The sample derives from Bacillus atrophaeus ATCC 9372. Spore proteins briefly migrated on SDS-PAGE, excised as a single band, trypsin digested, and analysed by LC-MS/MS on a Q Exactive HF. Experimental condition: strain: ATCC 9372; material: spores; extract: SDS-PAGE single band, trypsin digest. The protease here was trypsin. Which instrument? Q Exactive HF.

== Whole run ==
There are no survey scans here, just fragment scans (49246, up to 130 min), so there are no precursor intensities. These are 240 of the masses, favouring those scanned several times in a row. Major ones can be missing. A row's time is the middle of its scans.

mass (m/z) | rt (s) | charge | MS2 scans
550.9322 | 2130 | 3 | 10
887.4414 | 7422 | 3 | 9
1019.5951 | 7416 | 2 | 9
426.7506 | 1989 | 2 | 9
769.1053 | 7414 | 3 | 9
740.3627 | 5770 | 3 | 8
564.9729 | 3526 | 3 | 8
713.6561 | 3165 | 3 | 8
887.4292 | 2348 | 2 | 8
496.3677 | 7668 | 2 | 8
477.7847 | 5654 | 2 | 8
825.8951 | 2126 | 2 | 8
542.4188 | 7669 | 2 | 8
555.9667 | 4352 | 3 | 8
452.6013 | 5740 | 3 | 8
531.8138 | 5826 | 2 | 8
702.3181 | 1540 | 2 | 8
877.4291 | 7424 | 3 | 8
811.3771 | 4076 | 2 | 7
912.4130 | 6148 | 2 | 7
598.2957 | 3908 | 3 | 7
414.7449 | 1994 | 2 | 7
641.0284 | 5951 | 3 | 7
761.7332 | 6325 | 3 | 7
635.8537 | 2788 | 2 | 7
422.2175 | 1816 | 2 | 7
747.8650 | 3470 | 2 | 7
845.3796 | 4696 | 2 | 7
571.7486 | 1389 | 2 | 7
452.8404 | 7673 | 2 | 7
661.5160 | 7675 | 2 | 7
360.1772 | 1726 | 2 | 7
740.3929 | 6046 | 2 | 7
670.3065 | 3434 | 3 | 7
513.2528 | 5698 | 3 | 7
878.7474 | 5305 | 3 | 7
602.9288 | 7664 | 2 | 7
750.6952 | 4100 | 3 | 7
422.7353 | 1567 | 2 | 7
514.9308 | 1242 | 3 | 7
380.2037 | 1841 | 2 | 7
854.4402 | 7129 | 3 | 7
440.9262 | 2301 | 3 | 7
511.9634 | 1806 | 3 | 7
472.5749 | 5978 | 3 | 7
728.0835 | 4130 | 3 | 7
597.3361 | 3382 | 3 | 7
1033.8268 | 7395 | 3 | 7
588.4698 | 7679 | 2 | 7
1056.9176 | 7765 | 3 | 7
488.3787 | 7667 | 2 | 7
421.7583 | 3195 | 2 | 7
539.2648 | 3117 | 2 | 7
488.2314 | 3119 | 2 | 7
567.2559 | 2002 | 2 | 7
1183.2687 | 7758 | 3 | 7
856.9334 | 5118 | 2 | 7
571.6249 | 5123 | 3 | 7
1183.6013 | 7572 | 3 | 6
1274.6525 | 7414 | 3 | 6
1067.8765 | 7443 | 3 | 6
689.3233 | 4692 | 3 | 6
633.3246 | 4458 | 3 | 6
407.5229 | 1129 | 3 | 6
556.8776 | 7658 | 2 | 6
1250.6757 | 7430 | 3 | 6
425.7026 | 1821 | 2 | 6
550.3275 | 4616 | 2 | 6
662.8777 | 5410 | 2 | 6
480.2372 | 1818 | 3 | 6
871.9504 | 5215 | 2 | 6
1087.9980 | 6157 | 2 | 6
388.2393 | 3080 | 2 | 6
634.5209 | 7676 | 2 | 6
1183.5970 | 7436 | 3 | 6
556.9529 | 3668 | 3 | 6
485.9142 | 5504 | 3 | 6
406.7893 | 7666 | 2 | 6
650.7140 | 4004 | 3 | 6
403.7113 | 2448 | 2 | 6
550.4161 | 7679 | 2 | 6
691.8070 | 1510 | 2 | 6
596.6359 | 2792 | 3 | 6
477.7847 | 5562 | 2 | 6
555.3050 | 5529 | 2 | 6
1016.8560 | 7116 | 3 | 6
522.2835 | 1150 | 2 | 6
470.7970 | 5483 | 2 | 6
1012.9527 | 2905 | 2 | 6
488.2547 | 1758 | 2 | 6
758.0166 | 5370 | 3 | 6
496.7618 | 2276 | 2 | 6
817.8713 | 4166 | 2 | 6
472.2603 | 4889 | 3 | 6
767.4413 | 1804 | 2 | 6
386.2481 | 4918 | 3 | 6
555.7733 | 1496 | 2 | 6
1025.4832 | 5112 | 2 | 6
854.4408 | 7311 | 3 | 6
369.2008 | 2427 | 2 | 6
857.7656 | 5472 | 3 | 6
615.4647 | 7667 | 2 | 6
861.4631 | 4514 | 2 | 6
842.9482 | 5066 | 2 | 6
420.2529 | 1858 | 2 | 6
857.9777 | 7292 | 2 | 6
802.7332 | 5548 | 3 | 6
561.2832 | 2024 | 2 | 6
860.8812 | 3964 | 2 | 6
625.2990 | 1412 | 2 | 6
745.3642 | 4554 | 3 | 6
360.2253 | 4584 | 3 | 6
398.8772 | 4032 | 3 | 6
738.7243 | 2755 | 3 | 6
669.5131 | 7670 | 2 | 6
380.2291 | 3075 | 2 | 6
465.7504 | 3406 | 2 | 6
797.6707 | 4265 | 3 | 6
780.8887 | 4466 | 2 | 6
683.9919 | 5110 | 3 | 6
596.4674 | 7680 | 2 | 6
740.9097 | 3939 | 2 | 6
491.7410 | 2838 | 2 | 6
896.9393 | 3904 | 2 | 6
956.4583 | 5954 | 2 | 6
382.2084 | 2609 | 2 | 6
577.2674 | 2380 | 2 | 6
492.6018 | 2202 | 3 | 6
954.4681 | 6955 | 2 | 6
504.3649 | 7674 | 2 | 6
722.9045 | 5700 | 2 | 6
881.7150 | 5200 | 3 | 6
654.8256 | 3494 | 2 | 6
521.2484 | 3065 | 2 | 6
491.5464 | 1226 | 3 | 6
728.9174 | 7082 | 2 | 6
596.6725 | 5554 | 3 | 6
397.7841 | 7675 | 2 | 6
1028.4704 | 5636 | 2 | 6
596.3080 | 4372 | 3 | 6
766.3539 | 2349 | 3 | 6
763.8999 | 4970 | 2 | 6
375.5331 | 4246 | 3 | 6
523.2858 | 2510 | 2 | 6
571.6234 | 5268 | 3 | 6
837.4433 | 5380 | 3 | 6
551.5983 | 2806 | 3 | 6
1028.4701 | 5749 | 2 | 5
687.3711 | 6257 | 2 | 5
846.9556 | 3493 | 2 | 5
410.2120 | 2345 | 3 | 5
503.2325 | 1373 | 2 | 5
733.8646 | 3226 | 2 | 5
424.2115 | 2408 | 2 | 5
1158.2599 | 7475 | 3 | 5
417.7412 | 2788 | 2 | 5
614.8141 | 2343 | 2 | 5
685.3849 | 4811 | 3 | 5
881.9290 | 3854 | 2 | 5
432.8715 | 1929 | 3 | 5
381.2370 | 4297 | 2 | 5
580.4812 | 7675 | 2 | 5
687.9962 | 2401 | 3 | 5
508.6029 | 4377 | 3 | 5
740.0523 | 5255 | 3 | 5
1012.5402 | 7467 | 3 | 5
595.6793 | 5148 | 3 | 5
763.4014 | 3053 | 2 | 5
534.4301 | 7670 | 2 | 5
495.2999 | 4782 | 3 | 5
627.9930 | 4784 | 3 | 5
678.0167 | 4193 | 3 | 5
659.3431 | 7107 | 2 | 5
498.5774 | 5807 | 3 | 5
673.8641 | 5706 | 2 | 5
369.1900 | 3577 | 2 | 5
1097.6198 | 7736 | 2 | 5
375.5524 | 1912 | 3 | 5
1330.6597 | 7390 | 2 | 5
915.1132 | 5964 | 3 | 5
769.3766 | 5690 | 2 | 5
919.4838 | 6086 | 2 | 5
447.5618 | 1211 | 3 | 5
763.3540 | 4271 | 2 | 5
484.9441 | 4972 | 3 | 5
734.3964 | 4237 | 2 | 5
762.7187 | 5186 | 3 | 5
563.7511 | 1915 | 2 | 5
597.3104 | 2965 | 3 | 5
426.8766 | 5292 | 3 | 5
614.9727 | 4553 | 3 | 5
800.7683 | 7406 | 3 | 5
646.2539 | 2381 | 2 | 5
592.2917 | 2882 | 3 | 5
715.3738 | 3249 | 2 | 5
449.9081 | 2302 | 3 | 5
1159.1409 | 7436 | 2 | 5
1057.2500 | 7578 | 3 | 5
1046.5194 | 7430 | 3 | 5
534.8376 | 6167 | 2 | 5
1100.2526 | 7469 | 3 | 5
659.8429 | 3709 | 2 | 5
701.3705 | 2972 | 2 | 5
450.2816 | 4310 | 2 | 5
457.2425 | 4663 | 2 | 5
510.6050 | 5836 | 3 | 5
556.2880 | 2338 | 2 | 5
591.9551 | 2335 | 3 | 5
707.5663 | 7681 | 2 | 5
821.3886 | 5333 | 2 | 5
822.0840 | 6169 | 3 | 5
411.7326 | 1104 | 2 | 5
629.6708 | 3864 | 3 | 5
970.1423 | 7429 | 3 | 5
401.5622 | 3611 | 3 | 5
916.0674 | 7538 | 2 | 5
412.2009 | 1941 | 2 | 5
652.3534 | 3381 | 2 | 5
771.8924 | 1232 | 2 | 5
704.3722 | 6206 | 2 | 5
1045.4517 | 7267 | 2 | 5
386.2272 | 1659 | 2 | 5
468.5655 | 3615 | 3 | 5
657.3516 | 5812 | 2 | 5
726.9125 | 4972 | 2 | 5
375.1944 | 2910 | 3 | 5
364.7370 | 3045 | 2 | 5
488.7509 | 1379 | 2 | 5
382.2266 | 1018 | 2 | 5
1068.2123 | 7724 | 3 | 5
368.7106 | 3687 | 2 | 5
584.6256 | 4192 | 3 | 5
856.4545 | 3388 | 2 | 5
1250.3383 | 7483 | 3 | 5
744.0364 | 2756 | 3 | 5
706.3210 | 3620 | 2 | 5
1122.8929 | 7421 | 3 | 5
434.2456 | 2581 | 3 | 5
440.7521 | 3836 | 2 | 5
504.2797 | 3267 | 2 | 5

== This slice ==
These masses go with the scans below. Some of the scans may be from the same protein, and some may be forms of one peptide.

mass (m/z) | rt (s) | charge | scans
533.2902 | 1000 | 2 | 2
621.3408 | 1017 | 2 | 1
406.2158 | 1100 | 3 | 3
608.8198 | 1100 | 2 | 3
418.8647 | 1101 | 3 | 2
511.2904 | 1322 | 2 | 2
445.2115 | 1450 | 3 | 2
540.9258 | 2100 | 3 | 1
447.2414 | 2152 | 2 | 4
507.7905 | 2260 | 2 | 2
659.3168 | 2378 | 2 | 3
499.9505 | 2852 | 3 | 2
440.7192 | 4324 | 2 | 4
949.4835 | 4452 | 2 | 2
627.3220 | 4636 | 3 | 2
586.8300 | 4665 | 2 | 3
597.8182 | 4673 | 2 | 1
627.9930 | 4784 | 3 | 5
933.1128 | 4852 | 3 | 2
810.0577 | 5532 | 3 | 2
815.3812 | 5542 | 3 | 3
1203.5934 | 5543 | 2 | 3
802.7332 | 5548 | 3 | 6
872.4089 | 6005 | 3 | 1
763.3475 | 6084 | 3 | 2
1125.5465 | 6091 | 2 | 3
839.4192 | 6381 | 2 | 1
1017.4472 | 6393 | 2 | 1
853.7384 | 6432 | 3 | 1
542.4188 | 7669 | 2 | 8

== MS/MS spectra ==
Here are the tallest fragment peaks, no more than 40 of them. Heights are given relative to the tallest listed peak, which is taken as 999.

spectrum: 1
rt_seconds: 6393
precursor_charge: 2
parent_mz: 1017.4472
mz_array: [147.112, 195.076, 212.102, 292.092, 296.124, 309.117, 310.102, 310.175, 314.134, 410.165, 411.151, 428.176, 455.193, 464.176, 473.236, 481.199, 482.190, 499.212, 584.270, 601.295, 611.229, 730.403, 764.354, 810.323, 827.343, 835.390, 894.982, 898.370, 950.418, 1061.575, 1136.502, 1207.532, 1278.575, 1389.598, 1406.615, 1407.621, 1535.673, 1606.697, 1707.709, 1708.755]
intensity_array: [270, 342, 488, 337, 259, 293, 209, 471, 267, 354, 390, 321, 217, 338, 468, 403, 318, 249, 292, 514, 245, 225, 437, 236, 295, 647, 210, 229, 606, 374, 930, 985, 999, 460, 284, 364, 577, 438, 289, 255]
Peak labels:
147.112: y1 +K
310.175: y2 +Y
473.236: y3 +Y
601.295: y4 +Q
764.354: y5 +Y
835.390: y6 +A
950.418: y7 +D
1136.502: y8 +W
1207.532: y9 +A
1278.575: y10 +A
1406.615: y11 +Q
1535.673: y12 +E
1606.697: y13 +A
212.102: b2 +NP
428.176: b4 +DT
499.212: b5 +A
827.343: b8 +EQA
584.270: y4-NH3
1389.598: y11-NH3
195.076: b2-NH3
309.117: b3-H2O
310.102: b3-NH3
410.165: b4-H2O
411.151: b4-NH3
481.199: b5-H2O
482.190: b5-NH3
611.229: b6-NH3
810.323: b8-NH3
1707.709: b15-NH3
296.124: int(PDT-H2O)
314.134: int(PDT)
455.193: int(YQY)
1407.621: y11 isotope
Possible identities:
* NPDTAEQAAWDAYQYYK 99%
Protein: YncI copper-binding domain-containing protein (BATR1942_20680, A0ABM5M4G1)

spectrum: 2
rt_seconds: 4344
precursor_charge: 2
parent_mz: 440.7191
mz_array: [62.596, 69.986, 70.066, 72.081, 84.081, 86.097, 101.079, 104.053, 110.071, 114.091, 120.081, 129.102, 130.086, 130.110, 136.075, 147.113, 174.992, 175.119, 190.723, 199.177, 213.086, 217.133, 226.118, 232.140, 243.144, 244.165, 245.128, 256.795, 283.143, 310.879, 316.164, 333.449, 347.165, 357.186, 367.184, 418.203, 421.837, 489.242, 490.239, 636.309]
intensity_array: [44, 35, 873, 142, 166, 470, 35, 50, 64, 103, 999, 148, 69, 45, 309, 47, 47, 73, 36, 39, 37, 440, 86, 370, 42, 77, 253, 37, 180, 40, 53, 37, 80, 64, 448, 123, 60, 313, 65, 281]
Peak labels: no ion series assigned
Possible identities: no reliable match

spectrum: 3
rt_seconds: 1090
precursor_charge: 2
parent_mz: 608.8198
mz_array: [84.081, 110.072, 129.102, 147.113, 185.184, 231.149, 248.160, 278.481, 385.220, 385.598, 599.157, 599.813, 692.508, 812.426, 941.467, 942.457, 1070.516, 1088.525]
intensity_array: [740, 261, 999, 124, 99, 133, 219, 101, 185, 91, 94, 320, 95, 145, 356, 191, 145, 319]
Peak labels:
147.113: y1 +K
248.160: y2 +T
385.220: y3 +H
812.426: y7
941.467: y8 +E
1088.525: y9 +F
1070.516: b9
129.102: y1-H2O
599.813: precursor-H2O++
84.081: imm. K-NH3
110.072: imm. H
Possible identities:
* KFEEQGIHTK 99%
Protein: Manganese (Mn) catalase (BATR1942_04810, A0ABM5LVJ7)

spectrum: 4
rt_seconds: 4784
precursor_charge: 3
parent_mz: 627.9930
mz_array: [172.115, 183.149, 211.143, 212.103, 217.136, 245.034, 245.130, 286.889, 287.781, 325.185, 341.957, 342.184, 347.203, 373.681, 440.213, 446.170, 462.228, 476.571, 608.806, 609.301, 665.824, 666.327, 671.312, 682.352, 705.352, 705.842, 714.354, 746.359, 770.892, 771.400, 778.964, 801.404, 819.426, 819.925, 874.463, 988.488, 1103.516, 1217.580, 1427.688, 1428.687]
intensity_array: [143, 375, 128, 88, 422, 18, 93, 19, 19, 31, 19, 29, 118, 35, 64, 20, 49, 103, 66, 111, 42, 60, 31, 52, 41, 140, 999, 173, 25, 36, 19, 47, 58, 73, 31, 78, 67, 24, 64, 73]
Peak labels:
347.203: y3 +TAR
462.228: y4 +D
609.301: y5 +F
746.359: y6 +H
373.681: y6++
874.463: y7 +K
988.488: y8 +N
1103.516: y9 +D
608.806: y10++ +L
665.824: y11++ +N
1427.688: y12 +P
714.354: y12++
770.892: y13++ +I
819.426: y14++ +P
245.130: b2 +ML
342.184: b3 +P
705.352: y12-H2O++
705.842: y12-NH3++
217.136: a2
183.149: int(LP-CO)
211.143: int(LP)
212.103: int(PN)
325.185: int(IPN)
440.213: int(PNLD)
682.352: int(PNLDNK)
666.327: y11++ isotope
771.400: y13++ isotope
819.925: y14++ isotope
1428.687: y12 isotope
Possible identities:
* MLPIPNLDNKHFDTAR 99%
Protein: Manganese (Mn) catalase (BATR1942_04810, A0ABM5LVJ7)

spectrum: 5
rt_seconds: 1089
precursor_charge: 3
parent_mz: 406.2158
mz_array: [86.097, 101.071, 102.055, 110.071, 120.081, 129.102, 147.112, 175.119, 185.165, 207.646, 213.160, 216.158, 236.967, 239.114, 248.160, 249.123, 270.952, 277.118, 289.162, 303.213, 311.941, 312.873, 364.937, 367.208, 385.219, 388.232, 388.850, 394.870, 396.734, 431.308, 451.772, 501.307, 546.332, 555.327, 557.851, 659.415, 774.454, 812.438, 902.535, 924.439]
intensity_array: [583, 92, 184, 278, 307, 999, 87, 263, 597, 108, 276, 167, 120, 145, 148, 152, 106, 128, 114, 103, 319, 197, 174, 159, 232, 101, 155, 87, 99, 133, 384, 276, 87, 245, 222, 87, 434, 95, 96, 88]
Same neutral mass as scan 3, in a different charge state and at about the same time. The peaks in common include scan 3's y1, y2, y3 and y7.
Peak labels:
147.112: y1 +K
248.160: y2 +T
385.219: y3 +H
555.327: y5 +GI
812.438: y7 +EQ
129.102: y1-H2O
367.208: y3-H2O
924.439: y8-NH3
86.097: imm. L/I
101.071: imm. Q
102.055: imm. E
110.071: imm. H
120.081: imm. F
Possible identities:
* KFEEQGIHTK 99%
Protein: Manganese (Mn) catalase (BATR1942_04810, A0ABM5LVJ7)

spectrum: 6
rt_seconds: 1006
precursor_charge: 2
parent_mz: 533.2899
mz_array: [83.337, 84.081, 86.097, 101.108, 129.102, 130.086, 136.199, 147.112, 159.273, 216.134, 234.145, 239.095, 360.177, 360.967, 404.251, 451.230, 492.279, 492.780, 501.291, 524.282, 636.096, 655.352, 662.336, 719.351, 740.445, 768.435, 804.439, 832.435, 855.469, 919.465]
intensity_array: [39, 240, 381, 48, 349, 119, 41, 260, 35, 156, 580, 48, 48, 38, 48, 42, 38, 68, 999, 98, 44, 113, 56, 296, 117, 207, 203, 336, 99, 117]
Peak labels:
147.112: y1 +K
234.145: y2 +S
404.251: y4 +GI
662.336: b6
719.351: b7 +G
360.177: b7++
832.435: b8 +I
919.465: b9 +S
129.102: y1-H2O
130.086: y1-NH3
216.134: y2-H2O
655.352: b7-CH4SO
768.435: b8-CH4SO
855.469: b9-CH4SO
451.230: b9-H2O++
804.439: a8
501.291: precursor-CH4SO++
524.282: precursor-H2O++
84.081: imm. K-NH3
86.097: imm. L/I
101.108: imm. K
Possible identities:
* RLM[Oxidation]SSAGISK 90%
Protein: Manganese (Mn) catalase (BATR1942_04810, A0ABM5LVJ7)

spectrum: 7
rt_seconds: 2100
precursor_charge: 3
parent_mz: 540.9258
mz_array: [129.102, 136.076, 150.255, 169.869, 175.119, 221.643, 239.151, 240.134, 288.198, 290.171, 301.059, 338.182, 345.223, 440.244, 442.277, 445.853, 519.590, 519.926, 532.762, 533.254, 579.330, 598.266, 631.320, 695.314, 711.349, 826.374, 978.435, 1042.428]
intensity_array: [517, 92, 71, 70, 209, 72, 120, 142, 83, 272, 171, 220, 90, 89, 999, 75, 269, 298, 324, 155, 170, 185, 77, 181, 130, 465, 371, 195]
Peak labels:
175.119: y1 +R
345.223: y3 +VA
442.277: y4 +P
221.643: y4++
579.330: y5 +H
290.171: y5++
695.314: b5
826.374: b6 +M
1042.428: b8 +TD
631.320: b5-CH4SO
978.435: b8-CH4SO
519.590: precursor-CH4SO+++
136.076: imm. Y
519.926: precursor-CH4SO+++ isotope
Possible identities:
* M[Oxidation]RVYEMTDHPVAR 95%
* MRVYEM[Oxidation]TDHPVAR 5%
The fragments leave the site open.
Protein: Manganese (Mn) catalase (BATR1942_04810, A0ABM5LVJ7)

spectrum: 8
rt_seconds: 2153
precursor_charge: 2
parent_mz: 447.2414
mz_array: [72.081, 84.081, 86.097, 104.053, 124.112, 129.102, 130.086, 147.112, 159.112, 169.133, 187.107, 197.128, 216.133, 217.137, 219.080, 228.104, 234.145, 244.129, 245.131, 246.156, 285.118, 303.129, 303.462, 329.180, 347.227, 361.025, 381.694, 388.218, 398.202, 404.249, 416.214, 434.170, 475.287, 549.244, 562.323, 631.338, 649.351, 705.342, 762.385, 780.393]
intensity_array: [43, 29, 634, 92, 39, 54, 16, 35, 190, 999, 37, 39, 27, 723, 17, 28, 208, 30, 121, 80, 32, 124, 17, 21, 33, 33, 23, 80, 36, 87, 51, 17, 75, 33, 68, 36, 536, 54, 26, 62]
Against scan 6, the neutral mass is about 172.10 Da lighter. Recurring here: that scan's y1, y2 and y4.
Peak labels:
147.112: y1 +K
234.145: y2 +S
347.227: y3 +I
404.249: y4 +G
475.287: y5 +A
562.323: y6 +S
649.351: y7 +S
780.393: y8 +M
245.131: b2 +LM
129.102: y1-H2O
130.086: y1-NH3
216.133: y2-H2O
631.338: y7-H2O
762.385: y8-H2O
381.694: y8-H2O++
217.137: a2
219.080: int(MS)
303.129: int(SSAG)
329.180: int(SAGI)
84.081: imm. K-NH3
86.097: imm. L/I
104.053: imm. M
Possible identities:
* LMSSAGISK 99%
Protein: Manganese (Mn) catalase (BATR1942_04810, A0ABM5LVJ7)

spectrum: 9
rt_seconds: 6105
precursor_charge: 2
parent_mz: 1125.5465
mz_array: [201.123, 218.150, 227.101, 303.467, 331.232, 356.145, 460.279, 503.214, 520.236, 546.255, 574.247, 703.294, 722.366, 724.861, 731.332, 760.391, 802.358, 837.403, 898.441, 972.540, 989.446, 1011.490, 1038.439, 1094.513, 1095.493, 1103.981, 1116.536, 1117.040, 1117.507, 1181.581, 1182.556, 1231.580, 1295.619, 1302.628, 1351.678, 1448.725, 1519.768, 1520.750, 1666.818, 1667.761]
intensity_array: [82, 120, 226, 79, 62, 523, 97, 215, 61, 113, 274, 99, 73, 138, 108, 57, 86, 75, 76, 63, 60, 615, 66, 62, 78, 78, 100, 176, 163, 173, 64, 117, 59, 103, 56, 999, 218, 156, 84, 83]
Peak labels:
218.150: y2 +AK
331.232: y3 +I
460.279: y4 +E
722.366: y6 +FD
837.403: y7 +D
1181.581: y10 +SKE
1351.678: y12 +GI
1448.725: y13 +P
724.861: y13++
1519.768: y14 +A
760.391: y14++
1666.818: y15 +F
898.441: y16++ +E
1011.490: y18++ +PE
731.332: b6
802.358: b7 +A
201.123: a2
1116.536: precursor-H2O++
1117.040: precursor-NH3++
227.101: int(PE)
356.145: int(PEE)
503.214: int(PEEF)
520.236: int(KEDF)
574.247: int(PEEFA)
Possible identities:
* EVPEEFAPGISKEDFDEIAK 99%
Protein: Manganese (Mn) catalase (BATR1942_04810, A0ABM5LVJ7)

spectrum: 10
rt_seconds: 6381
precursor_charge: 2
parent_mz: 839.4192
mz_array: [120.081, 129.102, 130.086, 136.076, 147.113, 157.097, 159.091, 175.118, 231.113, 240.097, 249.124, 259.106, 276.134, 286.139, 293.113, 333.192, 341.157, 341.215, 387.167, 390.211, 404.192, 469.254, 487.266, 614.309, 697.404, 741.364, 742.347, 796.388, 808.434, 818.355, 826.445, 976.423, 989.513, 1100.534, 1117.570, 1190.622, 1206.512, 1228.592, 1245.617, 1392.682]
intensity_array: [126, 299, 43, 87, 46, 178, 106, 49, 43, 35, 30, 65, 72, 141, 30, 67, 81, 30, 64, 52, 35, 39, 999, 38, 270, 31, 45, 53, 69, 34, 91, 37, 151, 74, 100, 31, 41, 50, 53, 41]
Peak labels:
147.113: y1 +K
333.192: y2 +W
390.211: y3 +G
487.266: y4 +P
697.404: y6 +PI
826.445: y7 +E
989.513: y8 +Y
1117.570: y9 +Q
1245.617: y10 +Q
1392.682: y11 +F
157.097: b2 +GV
286.139: b3 +E
130.086: y1-NH3
469.254: y4-H2O
808.434: y7-H2O
1100.534: y9-NH3
1228.592: y10-NH3
614.309: y10-H2O++
129.102: a2
276.134: int(FQ)
293.113: int(YE)
404.192: int(FQQ)
120.081: imm. F
136.076: imm. Y
159.091: imm. W
Possible identities:
* GVEFQQYEPIPGWK 99%
Protein: YncI copper-binding domain-containing protein (BATR1942_20680, A0ABM5M4G1)

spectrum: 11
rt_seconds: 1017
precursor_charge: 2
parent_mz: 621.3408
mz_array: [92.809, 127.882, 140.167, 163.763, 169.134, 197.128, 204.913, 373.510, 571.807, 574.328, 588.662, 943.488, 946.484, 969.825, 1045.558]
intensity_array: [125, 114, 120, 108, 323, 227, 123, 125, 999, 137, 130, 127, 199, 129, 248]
Peak labels:
574.328: y5
946.484: y8 +EKD
1045.558: y9 +V
571.807: y10++ +P
197.128: b2 +VP
169.134: a2
Possible identities:
* VPVEKDQPTTK 90%
Protein: YncI copper-binding domain-containing protein (BATR1942_20680, A0ABM5M4G1)

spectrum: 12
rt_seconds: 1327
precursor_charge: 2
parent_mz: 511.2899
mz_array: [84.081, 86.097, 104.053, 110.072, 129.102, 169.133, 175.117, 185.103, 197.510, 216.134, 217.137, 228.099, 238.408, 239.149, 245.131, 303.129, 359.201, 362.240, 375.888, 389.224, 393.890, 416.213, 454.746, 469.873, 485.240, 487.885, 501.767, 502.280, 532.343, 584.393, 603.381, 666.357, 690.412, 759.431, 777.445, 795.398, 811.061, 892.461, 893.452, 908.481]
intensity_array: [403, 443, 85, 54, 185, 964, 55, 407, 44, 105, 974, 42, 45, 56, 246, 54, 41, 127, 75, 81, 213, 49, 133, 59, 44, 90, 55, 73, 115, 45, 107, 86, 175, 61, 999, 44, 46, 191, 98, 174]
Compared with scan 8, the neutral mass is about 128.10 Da heavier. Shared peaks include that scan's b2. Moved by the same mass: that scan's y2 to 362.240 (y3 here), y4 to 532.343 (y5 here), y5 to 603.381 (y6 here), y6 to 690.412 (y7 here), y7 to 777.445 (y8 here).
Peak labels:
362.240: y3 +SKK
532.343: y5 +GI
603.381: y6 +A
690.412: y7 +S
777.445: y8 +S
389.224: y8++
908.481: y9 +M
454.746: y9++
245.131: b2 +LM
129.102: y1-H2O
759.431: y8-H2O
217.137: a2
502.280: precursor-H2O++
216.134: int(SK)
303.129: int(SSAG)
84.081: imm. K-NH3
86.097: imm. L/I
104.053: imm. M
Possible identities:
* LMSSAGISKK 99%
Protein: Manganese (Mn) catalase (BATR1942_04810, A0ABM5LVJ7)

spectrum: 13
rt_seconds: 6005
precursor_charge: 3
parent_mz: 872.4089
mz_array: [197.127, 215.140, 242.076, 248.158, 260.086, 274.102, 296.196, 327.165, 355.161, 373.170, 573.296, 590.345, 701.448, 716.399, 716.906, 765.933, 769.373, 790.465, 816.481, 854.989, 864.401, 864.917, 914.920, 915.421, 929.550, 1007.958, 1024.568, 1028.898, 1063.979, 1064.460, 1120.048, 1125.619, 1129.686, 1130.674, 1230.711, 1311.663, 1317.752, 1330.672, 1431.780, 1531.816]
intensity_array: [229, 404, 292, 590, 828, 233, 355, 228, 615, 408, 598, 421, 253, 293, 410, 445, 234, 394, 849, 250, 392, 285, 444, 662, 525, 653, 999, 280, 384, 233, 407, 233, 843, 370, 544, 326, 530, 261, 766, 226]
Peak labels:
248.158: y2 +TK
590.345: y5 +TQI
790.465: y7 +SI
1024.568: y9 +PH
1125.619: y10 +T
1311.663: y12 +AD
864.401: y16++
914.920: y17++ +T
1007.958: y18++ +W
260.086: b3 +DGS
373.170: b4 +I
769.373: y14-H2O++
1063.979: y19-NH3++
242.076: b3-H2O
355.161: b4-H2O
274.102: int(TGD)
915.421: y17++ isotope
Possible identities:
* DGSIVEWTGDEDADTPHSITQITK 90%
Protein: YncI copper-binding domain-containing protein (BATR1942_20680, A0ABM5M4G1)

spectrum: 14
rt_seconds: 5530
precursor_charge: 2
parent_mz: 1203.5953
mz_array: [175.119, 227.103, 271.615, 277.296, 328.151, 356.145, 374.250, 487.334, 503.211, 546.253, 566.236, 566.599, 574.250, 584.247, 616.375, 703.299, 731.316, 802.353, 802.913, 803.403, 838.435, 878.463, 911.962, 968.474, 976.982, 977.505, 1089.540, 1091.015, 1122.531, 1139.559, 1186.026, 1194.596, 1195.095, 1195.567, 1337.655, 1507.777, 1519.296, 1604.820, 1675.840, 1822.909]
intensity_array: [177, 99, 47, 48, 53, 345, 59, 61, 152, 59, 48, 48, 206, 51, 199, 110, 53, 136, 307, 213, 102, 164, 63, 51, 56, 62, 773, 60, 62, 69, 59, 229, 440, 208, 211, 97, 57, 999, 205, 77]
Relative to scan 9, the neutral mass is about 156.10 Da heavier. The peaks in common include scan 9's b6 and b7. Shifted by that mass: scan 9's y2 to 374.250 (y3 here), y3 to 487.334 (y4 here), y4 to 616.375 (y5 here), y6 to 878.463 (y7 here), y10 to 1337.655 (y11 here).
Peak labels:
175.119: y1 +R
374.250: y3 +AK
487.334: y4 +I
616.375: y5 +E
878.463: y7 +FD
1122.531: y9 +ED
1337.655: y11 +SK
1507.777: y13 +GI
1604.820: y14 +P
802.913: y14++
1675.840: y15 +A
838.435: y15++
1822.909: y16 +F
911.962: y16++
1089.540: y19++ +PEE
584.247: b5
731.316: b6 +F
802.353: b7 +A
566.236: b5-H2O
1194.596: precursor-H2O++
1195.095: precursor-NH3++
227.103: int(PE)
356.145: int(PEE)
503.211: int(PEEF)
574.250: int(PEEFA)
Possible identities:
* EVPEEFAPGISKEDFDEIAKR 99%
Protein: Manganese (Mn) catalase (BATR1942_04810, A0ABM5LVJ7)

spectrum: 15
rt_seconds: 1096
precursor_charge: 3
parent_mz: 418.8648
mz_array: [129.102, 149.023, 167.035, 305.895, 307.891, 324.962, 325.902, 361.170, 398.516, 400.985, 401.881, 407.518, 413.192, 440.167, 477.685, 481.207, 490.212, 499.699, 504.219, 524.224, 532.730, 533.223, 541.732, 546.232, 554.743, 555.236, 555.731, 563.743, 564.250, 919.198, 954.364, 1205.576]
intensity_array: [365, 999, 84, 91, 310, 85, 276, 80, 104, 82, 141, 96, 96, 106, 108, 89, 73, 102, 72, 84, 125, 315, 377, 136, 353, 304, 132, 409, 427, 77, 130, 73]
Peak labels:
490.212: y8++
563.743: y9++ +F
504.219: b8++
554.743: b9++ +T
129.102: y1-H2O
481.207: y8-H2O++
555.236: y9-NH3++
546.232: b9-NH3++
413.192: precursor-NH3+++
564.250: y9++ isotope
Possible identities:
* KFEEQGIHTK, carrying a calcium ion in place of two protons (+37.947 Da) at an undetermined site 40%
* none of these 60%
Protein: Manganese (Mn) catalase (BATR1942_04810, A0ABM5LVJ7), if the peptide is right

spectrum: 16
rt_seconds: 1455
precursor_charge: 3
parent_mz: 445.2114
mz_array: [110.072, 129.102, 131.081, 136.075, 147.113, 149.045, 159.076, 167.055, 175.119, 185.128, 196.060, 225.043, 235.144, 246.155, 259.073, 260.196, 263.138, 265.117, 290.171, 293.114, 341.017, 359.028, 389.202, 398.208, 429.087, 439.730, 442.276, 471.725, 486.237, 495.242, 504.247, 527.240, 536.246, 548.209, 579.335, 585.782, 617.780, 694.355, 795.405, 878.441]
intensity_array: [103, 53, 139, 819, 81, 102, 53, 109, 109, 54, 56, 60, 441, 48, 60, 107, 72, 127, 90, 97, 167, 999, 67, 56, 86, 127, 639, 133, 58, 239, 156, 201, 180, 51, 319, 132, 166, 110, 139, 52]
Relative to scan 7, this peptide measures about 287.14 Da lighter. Shared peaks include that scan's y1, y4, y5 and y5++.
Peak labels:
175.119: y1 +R
246.155: y2 +A
442.276: y4 +PV
579.335: y5 +H
290.171: y5++
694.355: y6 +D
795.405: y7 +T
398.208: y7++
471.725: y8++ +M[Oxidation]
536.246: y9++ +E
617.780: y10++ +Y
263.138: b2 +VY
389.202: y7-H2O++
878.441: y8-CH4SO
439.730: y8-CH4SO++
504.247: y9-CH4SO++
527.240: y9-H2O++
585.782: y10-CH4SO++
235.144: a2
265.117: int(YE-CO)
293.114: int(YE)
110.072: imm. H
136.075: imm. Y
Possible identities:
* VYEM[Oxidation]TDHPVAR 99%
Protein: Manganese (Mn) catalase (BATR1942_04810, A0ABM5LVJ7)

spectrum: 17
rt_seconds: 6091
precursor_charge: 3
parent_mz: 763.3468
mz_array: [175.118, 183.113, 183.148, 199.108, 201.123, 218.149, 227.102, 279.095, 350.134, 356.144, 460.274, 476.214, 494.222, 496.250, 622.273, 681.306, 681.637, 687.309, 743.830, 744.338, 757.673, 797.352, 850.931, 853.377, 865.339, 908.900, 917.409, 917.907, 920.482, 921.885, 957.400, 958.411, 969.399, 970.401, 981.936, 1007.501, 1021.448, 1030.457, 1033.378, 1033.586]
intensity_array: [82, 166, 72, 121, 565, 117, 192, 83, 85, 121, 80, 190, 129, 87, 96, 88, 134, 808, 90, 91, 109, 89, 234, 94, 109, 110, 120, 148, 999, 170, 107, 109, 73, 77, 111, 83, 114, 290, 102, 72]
Peak labels:
218.149: y2 +AK
460.274: y4 +EI
743.830: y13++
917.409: y16++ +EFA
981.936: y17++ +E
1030.457: y18++ +P
687.309: y18+++
908.900: y16-NH3++
1021.448: y18-H2O++
970.401: b17-H2O++
201.123: a2
757.673: precursor-NH3+++
356.144: int(PEE)
744.338: y13++ isotope
917.907: y16++ isotope
Possible identities:
* EVPEEFAPGISKEDFDEIAK plus a calcium ion in place of two protons (+37.947 Da), site not determined 40%
* none of these 60%
Protein: Manganese (Mn) catalase (BATR1942_04810, A0ABM5LVJ7), if the peptide is right

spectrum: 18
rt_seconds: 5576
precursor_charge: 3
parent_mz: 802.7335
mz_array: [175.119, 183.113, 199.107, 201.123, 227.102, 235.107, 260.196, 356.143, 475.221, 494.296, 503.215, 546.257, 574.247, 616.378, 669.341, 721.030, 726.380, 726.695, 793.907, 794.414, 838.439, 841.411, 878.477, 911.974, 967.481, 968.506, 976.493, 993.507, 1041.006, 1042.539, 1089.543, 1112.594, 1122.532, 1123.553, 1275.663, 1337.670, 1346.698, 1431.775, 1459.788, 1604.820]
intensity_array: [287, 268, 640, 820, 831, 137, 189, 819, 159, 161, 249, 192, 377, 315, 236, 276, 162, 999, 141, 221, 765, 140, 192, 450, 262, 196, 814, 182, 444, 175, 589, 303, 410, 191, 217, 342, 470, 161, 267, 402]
Same neutral mass as scan 14, in a different charge state. The peaks in common include scan 14's y5, y7, y9, y11, y14, y15++, y16++ and y19++.
Peak labels:
175.119: y1 +R
616.378: y5
878.477: y7 +FD
993.507: y8 +D
1122.532: y9 +E
1337.670: y11 +SK
669.341: y11++
1604.820: y14 +PGI
838.439: y15++ +A
911.974: y16++ +F
976.493: y17++ +E
1041.006: y18++ +E
1089.543: y19++ +P
726.695: y19+++
793.907: y14-H2O++
794.414: y14-NH3++
967.481: y17-H2O++
201.123: a2
199.107: int(PE-CO)
227.102: int(PE)
356.143: int(PEE)
503.215: int(PEEF)
574.247: int(PEEFA)
Possible identities:
* EVPEEFAPGISKEDFDEIAKR 99%
Protein: Manganese (Mn) catalase (BATR1942_04810, A0ABM5LVJ7)

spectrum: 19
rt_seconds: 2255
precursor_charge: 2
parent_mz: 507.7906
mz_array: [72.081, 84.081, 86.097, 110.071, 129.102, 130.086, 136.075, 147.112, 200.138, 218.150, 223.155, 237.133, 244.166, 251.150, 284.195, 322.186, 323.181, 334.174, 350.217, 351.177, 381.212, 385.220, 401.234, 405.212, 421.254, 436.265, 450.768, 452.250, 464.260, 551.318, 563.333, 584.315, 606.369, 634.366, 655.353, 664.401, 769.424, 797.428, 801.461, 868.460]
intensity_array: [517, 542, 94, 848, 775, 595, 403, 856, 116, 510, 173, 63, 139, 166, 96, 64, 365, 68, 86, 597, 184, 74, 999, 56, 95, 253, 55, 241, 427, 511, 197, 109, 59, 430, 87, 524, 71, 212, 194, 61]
Peak labels:
147.112: y1 +K
218.150: y2 +A
381.212: y3 +Y
452.250: y4 +A
551.318: y5 +V
664.401: y6 +I
801.461: y7 +H
401.234: y7++
450.768: y8++ +V
351.177: b4
464.260: b5 +I
563.333: b6 +V
634.366: b7 +A
797.428: b8 +Y
868.460: b9 +A
129.102: y1-H2O
130.086: y1-NH3
200.138: y2-H2O
323.181: a4
436.265: a5
606.369: a7
223.155: int(HI-CO)
237.133: int(VH)
251.150: int(HI)
284.195: int(IVA)
334.174: int(VAY)
350.217: int(VHI)
405.212: int(VAYA)
421.254: int(HIVA)
72.081: imm. V
84.081: imm. K-NH3
86.097: imm. L/I
110.071: imm. H
136.075: imm. Y
Possible identities:
* GGVHIVAYAK 99%
Protein: Manganese (Mn) catalase (BATR1942_04810, A0ABM5LVJ7)

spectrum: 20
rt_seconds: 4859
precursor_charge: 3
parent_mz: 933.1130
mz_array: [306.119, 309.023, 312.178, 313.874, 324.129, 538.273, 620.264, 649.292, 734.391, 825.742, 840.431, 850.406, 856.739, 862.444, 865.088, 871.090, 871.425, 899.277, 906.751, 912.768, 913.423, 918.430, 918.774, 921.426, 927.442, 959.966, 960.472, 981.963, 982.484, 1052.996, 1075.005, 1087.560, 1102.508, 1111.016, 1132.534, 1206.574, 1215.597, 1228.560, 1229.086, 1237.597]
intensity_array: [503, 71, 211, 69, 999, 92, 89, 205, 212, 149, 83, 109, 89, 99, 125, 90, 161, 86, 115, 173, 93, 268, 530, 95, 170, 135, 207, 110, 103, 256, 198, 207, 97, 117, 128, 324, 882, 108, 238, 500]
Peak labels:
312.178: y2 +HR
538.273: y4 +PE
734.391: y6 +PV
862.444: y8 +GA
1087.560: y10 +PQ
1075.005: y20++
1132.534: y21++ +D
1237.597: y23++ +PI
871.090: y24+++ +H
324.129: b3 +GEH
649.292: b6 +PID
1229.086: y23-NH3++
306.119: b3-H2O
927.442: precursor-NH3+++
871.425: y24+++ isotope
Possible identities:
* GEHPIDGEPLQVIEGTPQGAPVPEHR and a calcium ion in place of two protons (+37.947 Da), position not fixed by the fragments 40%
* none of these 60%
Protein: Manganese (Mn) catalase (BATR1942_04810, A0ABM5LVJ7), if the peptide is right

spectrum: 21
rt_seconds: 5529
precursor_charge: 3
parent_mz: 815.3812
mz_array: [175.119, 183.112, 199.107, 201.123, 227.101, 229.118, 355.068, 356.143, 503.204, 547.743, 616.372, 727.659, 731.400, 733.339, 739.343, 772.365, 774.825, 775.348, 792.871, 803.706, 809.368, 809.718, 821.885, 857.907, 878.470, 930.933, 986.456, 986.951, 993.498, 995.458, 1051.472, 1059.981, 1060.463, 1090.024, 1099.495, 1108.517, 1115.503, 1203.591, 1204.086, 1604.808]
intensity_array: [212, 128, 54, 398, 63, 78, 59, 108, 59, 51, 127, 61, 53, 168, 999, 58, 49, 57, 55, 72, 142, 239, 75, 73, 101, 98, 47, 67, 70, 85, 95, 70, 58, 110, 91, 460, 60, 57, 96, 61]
Compared with scan 18, this peptide measures about 37.94 Da heavier. The peaks in common include that scan's y1, y5, y7 and y8. Moved by the same mass, divided by the ion's charge: that scan's y16++ to 930.933, y17++ to 995.458, y18++ to 1059.981, y19++ to 1108.517, y19+++ to 739.343.
Peak labels:
175.119: y1 +R
616.372: y5
731.400: y6 +D
878.470: y7 +F
993.498: y8 +D
821.885: y14++
930.933: y16++ +FA
995.458: y17++ +E
1059.981: y18++ +E
1108.517: y19++ +P
739.343: y19+++
772.365: y20+++ +V
229.118: b2 +EV
986.456: y17-H2O++
986.951: y17-NH3++
1051.472: y18-NH3++
1099.495: y19-H2O++
774.825: b14-H2O++
201.123: a2
809.368: precursor-H2O+++
199.107: int(PE-CO)
227.101: int(PE)
356.143: int(PEE)
Possible identities:
* EVPEEFAPGISKEDFDEIAKR with a calcium ion in place of two protons (+37.947 Da); the site is not settled 90%
Protein: Manganese (Mn) catalase (BATR1942_04810, A0ABM5LVJ7)

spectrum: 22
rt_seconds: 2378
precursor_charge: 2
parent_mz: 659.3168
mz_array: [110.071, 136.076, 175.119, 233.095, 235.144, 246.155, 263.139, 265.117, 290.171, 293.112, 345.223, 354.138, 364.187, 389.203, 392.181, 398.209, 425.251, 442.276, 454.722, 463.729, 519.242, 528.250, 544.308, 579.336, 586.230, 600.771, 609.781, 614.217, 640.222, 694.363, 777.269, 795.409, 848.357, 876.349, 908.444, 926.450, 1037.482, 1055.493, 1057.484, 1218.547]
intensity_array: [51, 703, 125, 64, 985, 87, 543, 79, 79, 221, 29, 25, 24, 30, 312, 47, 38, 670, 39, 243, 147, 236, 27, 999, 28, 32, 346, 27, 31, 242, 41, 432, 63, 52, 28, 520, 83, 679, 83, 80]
Against scan 16, this peptide measures about 15.99 Da lighter. Shared peaks include scan 16's y1, y2, y4, y5, y5++, y6, y7 and y7++. Shifted by that mass, divided by the ion's charge: that scan's y8++ to 463.729, y9++ to 528.250, y10++ to 609.781.
Peak labels:
175.119: y1 +R
246.155: y2 +A
345.223: y3 +V
442.276: y4 +P
579.336: y5 +H
290.171: y5++
694.363: y6 +D
795.409: y7 +T
398.209: y7++
926.450: y8 +M
463.729: y8++
1055.493: y9 +E
528.250: y9++
1218.547: y10 +Y
609.781: y10++
263.139: b2 +VY
392.181: b3 +E
876.349: b7
425.251: y4-NH3
389.203: y7-H2O++
908.444: y8-H2O
454.722: y8-H2O++
1037.482: y9-H2O
519.242: y9-H2O++
600.771: y10-H2O++
235.144: a2
364.187: a3
848.357: a7
233.095: int(MT)
265.117: int(YE-CO)
293.112: int(YE)
354.138: int(TDH)
110.071: imm. H
136.076: imm. Y
Possible identities:
* VYEMTDHPVAR 99%
Protein: Manganese (Mn) catalase (BATR1942_04810, A0ABM5LVJ7)

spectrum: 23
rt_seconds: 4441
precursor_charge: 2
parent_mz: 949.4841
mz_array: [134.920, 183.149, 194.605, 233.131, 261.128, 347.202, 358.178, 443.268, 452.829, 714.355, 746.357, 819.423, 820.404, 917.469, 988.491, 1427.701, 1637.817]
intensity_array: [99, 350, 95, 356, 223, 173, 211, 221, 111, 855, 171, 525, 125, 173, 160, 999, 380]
Compared with scan 4, this peptide measures about 16.00 Da heavier. Shared peaks include scan 4's y3, y6, y8, y12, y12++ and y14++. Shifted by that mass: scan 4's b2 to 261.128, b3 to 358.178.
Peak labels:
347.202: y3 +TAR
746.357: y6 +HFD
988.491: y8 +NK
1427.701: y12
714.355: y12++
819.423: y14++ +PI
261.128: b2 +M[Oxidation]L
358.178: b3 +P
233.131: a2
Possible identities:
* M[Oxidation]LPIPNLDNKHFDTAR 90%
Protein: Manganese (Mn) catalase (BATR1942_04810, A0ABM5LVJ7)

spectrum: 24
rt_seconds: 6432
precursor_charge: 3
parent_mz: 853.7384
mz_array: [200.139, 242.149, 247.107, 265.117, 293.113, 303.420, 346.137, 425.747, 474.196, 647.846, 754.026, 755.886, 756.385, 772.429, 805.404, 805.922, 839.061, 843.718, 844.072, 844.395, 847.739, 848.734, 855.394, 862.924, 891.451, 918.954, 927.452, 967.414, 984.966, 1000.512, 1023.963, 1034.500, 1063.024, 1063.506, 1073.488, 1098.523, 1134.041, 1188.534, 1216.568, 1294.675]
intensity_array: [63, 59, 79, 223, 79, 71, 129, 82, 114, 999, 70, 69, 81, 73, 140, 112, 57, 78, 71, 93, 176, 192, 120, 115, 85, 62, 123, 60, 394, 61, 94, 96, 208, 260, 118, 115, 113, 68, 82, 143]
Peak labels:
1294.675: y11
647.846: y11++
755.886: y13++ +TD
805.404: y14++ +V
862.924: y15++ +D
927.452: y16++ +E
984.966: y17++ +D
1034.500: y18++ +V
1063.024: y19++ +G
1098.523: y20++ +A
1134.041: y21++ +A
293.113: b2 +EY
918.954: y16-NH3++
346.137: b3-H2O
474.196: b5-H2O
265.117: a2
847.739: precursor-H2O+++
756.385: y13++ isotope
Possible identities:
* EYAAGVDEDVTDPFGGTLEVYRR 90%
Protein: Protein-tyrosine-phosphatase (BATR1942_16425, A0ABN3ZE43)

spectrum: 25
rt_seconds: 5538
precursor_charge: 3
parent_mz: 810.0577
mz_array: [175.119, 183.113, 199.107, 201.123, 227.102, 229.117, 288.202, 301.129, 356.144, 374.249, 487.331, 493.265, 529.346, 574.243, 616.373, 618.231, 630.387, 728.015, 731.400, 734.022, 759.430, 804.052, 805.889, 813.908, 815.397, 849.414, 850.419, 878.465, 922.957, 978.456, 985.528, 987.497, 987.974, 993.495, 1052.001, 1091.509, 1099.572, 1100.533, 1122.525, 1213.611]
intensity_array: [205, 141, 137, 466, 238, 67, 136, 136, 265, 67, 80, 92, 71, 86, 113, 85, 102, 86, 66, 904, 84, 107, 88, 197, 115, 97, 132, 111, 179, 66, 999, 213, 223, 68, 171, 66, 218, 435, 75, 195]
Relative to scan 18, this peptide measures about 21.97 Da heavier. Shared peaks include scan 18's y1, y5, y7 and y8. Shifted by that mass, divided by the ion's charge: scan 18's y15++ to 849.414, y16++ to 922.957, y17++ to 987.497, y18++ to 1052.001, y19++ to 1100.533.
Peak labels:
175.119: y1 +R
374.249: y3 +AK
487.331: y4 +I
616.373: y5 +E
731.400: y6 +D
878.465: y7 +F
993.495: y8 +D
813.908: y14++
849.414: y15++ +A
922.957: y16++ +F
987.497: y17++ +E
1052.001: y18++ +E
1100.533: y19++ +P
734.022: y19+++
229.117: b2 +EV
978.456: y17-H2O++
1091.509: y19-H2O++
201.123: a2
804.052: precursor-H2O+++
356.144: int(PEE)
Possible identities:
* EVPEEFAPGISKEDFDEIAKR + a sodium ion in place of a proton (+21.982 Da) (site open) 90%
Protein: Manganese (Mn) catalase (BATR1942_04810, A0ABM5LVJ7)

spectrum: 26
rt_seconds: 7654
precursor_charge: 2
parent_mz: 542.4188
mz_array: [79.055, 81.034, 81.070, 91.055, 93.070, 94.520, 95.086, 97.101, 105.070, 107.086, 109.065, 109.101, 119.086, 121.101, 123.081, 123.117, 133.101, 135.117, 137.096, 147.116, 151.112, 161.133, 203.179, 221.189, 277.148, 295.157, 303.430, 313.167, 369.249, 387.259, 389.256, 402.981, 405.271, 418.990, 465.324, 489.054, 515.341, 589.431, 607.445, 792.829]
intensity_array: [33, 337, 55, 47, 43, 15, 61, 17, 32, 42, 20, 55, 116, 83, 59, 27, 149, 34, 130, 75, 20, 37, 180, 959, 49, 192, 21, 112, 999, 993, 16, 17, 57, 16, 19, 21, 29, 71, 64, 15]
Peak labels: no ion series assigned
Possible identities: unassigned

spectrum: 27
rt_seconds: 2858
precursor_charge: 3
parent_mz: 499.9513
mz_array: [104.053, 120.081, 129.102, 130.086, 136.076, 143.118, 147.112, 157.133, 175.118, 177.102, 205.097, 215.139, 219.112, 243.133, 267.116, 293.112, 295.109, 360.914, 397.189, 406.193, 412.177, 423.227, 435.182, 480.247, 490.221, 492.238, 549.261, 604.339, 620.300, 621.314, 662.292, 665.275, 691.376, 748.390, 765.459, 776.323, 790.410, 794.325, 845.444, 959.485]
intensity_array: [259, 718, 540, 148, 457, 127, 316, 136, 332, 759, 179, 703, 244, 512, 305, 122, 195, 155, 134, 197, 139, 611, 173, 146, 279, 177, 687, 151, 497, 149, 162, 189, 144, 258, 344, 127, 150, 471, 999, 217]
Peak labels:
147.112: y1 +K
492.238: y6
549.261: y7 +G
620.300: y8 +A
790.410: y10 +GI
765.459: b8
604.339: b14++
129.102: y1-H2O
130.086: y1-NH3
Possible identities:
* GKNPVVIGIAGGSGSGK 90%
Protein: Uridine kinase (udk, A0ABM5LZF8)
Likely co-fragmented peptide: LEYMNPGSSVKDR (3+), giving y1 175.118, b2 243.133, b3 406.193, y6 691.376, y7 748.390, y8 845.444, y9 959.485

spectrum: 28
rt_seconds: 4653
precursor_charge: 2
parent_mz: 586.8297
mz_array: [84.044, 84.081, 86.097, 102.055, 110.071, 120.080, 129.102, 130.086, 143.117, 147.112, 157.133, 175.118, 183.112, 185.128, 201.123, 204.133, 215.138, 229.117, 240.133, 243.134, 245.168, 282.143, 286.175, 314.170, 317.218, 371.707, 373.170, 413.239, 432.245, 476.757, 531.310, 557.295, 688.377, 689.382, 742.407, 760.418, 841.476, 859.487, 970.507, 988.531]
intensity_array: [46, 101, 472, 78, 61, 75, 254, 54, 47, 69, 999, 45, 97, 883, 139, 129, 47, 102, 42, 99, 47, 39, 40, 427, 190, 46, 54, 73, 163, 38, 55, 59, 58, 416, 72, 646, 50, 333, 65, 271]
Peak labels:
147.112: y1 +K
204.133: y2 +G
317.218: y3 +L
432.245: y4 +D
531.310: y5 +V
689.382: y7 +TG
760.418: y8 +A
859.487: y9 +V
988.531: y10 +E
185.128: b2 +AL
314.170: b3 +E
413.239: b4 +V
129.102: y1-H2O
130.086: y1-NH3
742.407: y8-H2O
371.707: y8-H2O++
841.476: y9-H2O
157.133: a2
286.175: a3
201.123: int(EV-CO)
215.138: int(LE-CO)
229.117: int(EV)
243.134: int(LE)
373.170: int(TGVD)
84.044: imm. E-H2O
84.081: imm. K-NH3
86.097: imm. L/I
102.055: imm. E
Possible identities:
* ALEVATGVDLGK 99%
Protein: Manganese (Mn) catalase (BATR1942_04810, A0ABM5LVJ7)

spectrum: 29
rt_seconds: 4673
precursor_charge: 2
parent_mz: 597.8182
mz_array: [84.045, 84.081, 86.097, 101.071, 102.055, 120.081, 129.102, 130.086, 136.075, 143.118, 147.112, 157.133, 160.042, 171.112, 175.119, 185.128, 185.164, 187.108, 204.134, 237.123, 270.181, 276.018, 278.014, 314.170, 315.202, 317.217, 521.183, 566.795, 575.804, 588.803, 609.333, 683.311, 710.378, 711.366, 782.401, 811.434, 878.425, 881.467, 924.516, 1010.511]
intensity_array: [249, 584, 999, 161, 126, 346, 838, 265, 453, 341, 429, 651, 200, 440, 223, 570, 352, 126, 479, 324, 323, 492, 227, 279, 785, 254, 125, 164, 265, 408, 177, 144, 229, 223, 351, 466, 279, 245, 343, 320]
Against scan 28, this peptide measures about 21.98 Da heavier. Recurring here: that scan's b2, b3, y1, y2 and y3. Moved by the same mass: scan 28's y7 to 711.366, y8 to 782.401, y9 to 881.467, y10 to 1010.511.
Peak labels:
147.112: y1 +K
204.134: y2 +G
317.217: y3 +L
711.366: y7
782.401: y8 +A
881.467: y9 +V
1010.511: y10 +E
185.128: b2 +AL
314.170: b3 +E
878.425: b9
129.102: y1-H2O
130.086: y1-NH3
187.108: y2-NH3
157.133: a2
84.045: imm. E-H2O
84.081: imm. K-NH3
86.097: imm. L/I
102.055: imm. E
Possible identities:
* ALEVATGVDLGK and a sodium ion in place of a proton (+21.982 Da), position not fixed by the fragments 90%
Protein: Manganese (Mn) catalase (BATR1942_04810, A0ABM5LVJ7)

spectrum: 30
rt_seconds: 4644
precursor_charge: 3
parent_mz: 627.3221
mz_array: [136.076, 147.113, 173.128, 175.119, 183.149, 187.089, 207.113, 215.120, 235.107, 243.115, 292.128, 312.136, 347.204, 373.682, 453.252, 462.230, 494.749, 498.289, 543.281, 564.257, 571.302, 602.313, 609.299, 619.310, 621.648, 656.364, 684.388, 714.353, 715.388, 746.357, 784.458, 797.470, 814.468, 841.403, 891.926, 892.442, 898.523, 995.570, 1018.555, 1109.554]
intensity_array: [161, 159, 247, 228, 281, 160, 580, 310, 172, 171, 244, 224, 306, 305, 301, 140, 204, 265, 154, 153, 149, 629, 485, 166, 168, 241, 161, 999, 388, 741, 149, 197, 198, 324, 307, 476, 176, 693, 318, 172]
Peak labels: no ion series assigned
Possible identities: not identified

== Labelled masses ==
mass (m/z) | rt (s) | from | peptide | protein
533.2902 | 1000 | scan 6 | RLM[Oxidation]SSAGISK | Manganese (Mn) catalase (A0ABM5LVJ7)
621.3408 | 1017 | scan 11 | VPVEKDQPTTK | YncI copper-binding domain-containing protein (A0ABM5M4G1)
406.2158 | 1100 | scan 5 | KFEEQGIHTK | Manganese (Mn) catalase (A0ABM5LVJ7)
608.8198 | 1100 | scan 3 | KFEEQGIHTK | Manganese (Mn) catalase (A0ABM5LVJ7)
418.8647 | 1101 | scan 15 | KFEEQGIHTK with a calcium ion in place of two protons (+37.947 Da) (unlocalised) (only a guess) | Manganese (Mn) catalase (A0ABM5LVJ7), if the peptide is right
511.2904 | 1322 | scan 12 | LMSSAGISKK | Manganese (Mn) catalase (A0ABM5LVJ7)
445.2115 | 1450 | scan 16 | VYEM[Oxidation]TDHPVAR | Manganese (Mn) catalase (A0ABM5LVJ7)
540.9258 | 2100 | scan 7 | M[Oxidation]RVYEMTDHPVAR (site uncertain) | Manganese (Mn) catalase (A0ABM5LVJ7)
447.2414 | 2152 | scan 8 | LMSSAGISK | Manganese (Mn) catalase (A0ABM5LVJ7)
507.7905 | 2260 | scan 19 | GGVHIVAYAK | Manganese (Mn) catalase (A0ABM5LVJ7)
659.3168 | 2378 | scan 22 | VYEMTDHPVAR | Manganese (Mn) catalase (A0ABM5LVJ7)
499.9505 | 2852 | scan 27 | GKNPVVIGIAGGSGSGK | udk
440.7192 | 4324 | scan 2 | not assigned | -
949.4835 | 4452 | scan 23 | M[Oxidation]LPIPNLDNKHFDTAR | Manganese (Mn) catalase (A0ABM5LVJ7)
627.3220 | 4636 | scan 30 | not assigned | -
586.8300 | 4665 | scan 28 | ALEVATGVDLGK | Manganese (Mn) catalase (A0ABM5LVJ7)
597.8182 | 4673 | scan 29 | ALEVATGVDLGK and a sodium ion in place of a proton (+21.982 Da), position not fixed by the fragments | Manganese (Mn) catalase (A0ABM5LVJ7)
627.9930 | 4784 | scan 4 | MLPIPNLDNKHFDTAR | Manganese (Mn) catalase (A0ABM5LVJ7)
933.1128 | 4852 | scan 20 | GEHPIDGEPLQVIEGTPQGAPVPEHR plus a calcium ion in place of two protons (+37.947 Da), site not determined (only a guess) | Manganese (Mn) catalase (A0ABM5LVJ7), if the peptide is right
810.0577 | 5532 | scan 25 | EVPEEFAPGISKEDFDEIAKR + a sodium ion in place of a proton (+21.982 Da) (site open) | Manganese (Mn) catalase (A0ABM5LVJ7)
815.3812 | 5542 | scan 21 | EVPEEFAPGISKEDFDEIAKR with a calcium ion in place of two protons (+37.947 Da); the site is not settled | Manganese (Mn) catalase (A0ABM5LVJ7)
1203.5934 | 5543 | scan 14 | EVPEEFAPGISKEDFDEIAKR | Manganese (Mn) catalase (A0ABM5LVJ7)
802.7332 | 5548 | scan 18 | EVPEEFAPGISKEDFDEIAKR | Manganese (Mn) catalase (A0ABM5LVJ7)
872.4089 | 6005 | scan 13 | DGSIVEWTGDEDADTPHSITQITK | YncI copper-binding domain-containing protein (A0ABM5M4G1)
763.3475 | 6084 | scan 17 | EVPEEFAPGISKEDFDEIAK with a calcium ion in place of two protons (+37.947 Da) (unlocalised) (only a guess) | Manganese (Mn) catalase (A0ABM5LVJ7), if the peptide is right
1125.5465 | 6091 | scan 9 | EVPEEFAPGISKEDFDEIAK | Manganese (Mn) catalase (A0ABM5LVJ7)
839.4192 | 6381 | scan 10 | GVEFQQYEPIPGWK | YncI copper-binding domain-containing protein (A0ABM5M4G1)
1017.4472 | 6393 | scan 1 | NPDTAEQAAWDAYQYYK | YncI copper-binding domain-containing protein (A0ABM5M4G1)
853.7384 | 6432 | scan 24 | EYAAGVDEDVTDPFGGTLEVYRR | Protein-tyrosine-phosphatase (A0ABN3ZE43)
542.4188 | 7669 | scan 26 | not assigned | -

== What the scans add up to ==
- Scans 1, 10, 11 and 13: 4 peptides of YncI copper-binding domain-containing protein (BATR1942_20680, A0ABM5M4G1). These scans cover residues 47-57, 65-78 and 114-154 of its 206 residues.
- Scans 3, 4, 5, 6, 7, 8, 9, 12, 14, 16, 18, 19, 21, 22, 23, 25, 28 and 29: 11 peptides of Manganese (Mn) catalase (BATR1942_04810, A0ABM5LVJ7). These scans cover residues 158-170, 180-227 and 271-301 of its 302 residues. Scans 15, 17 and 20 may belong here too.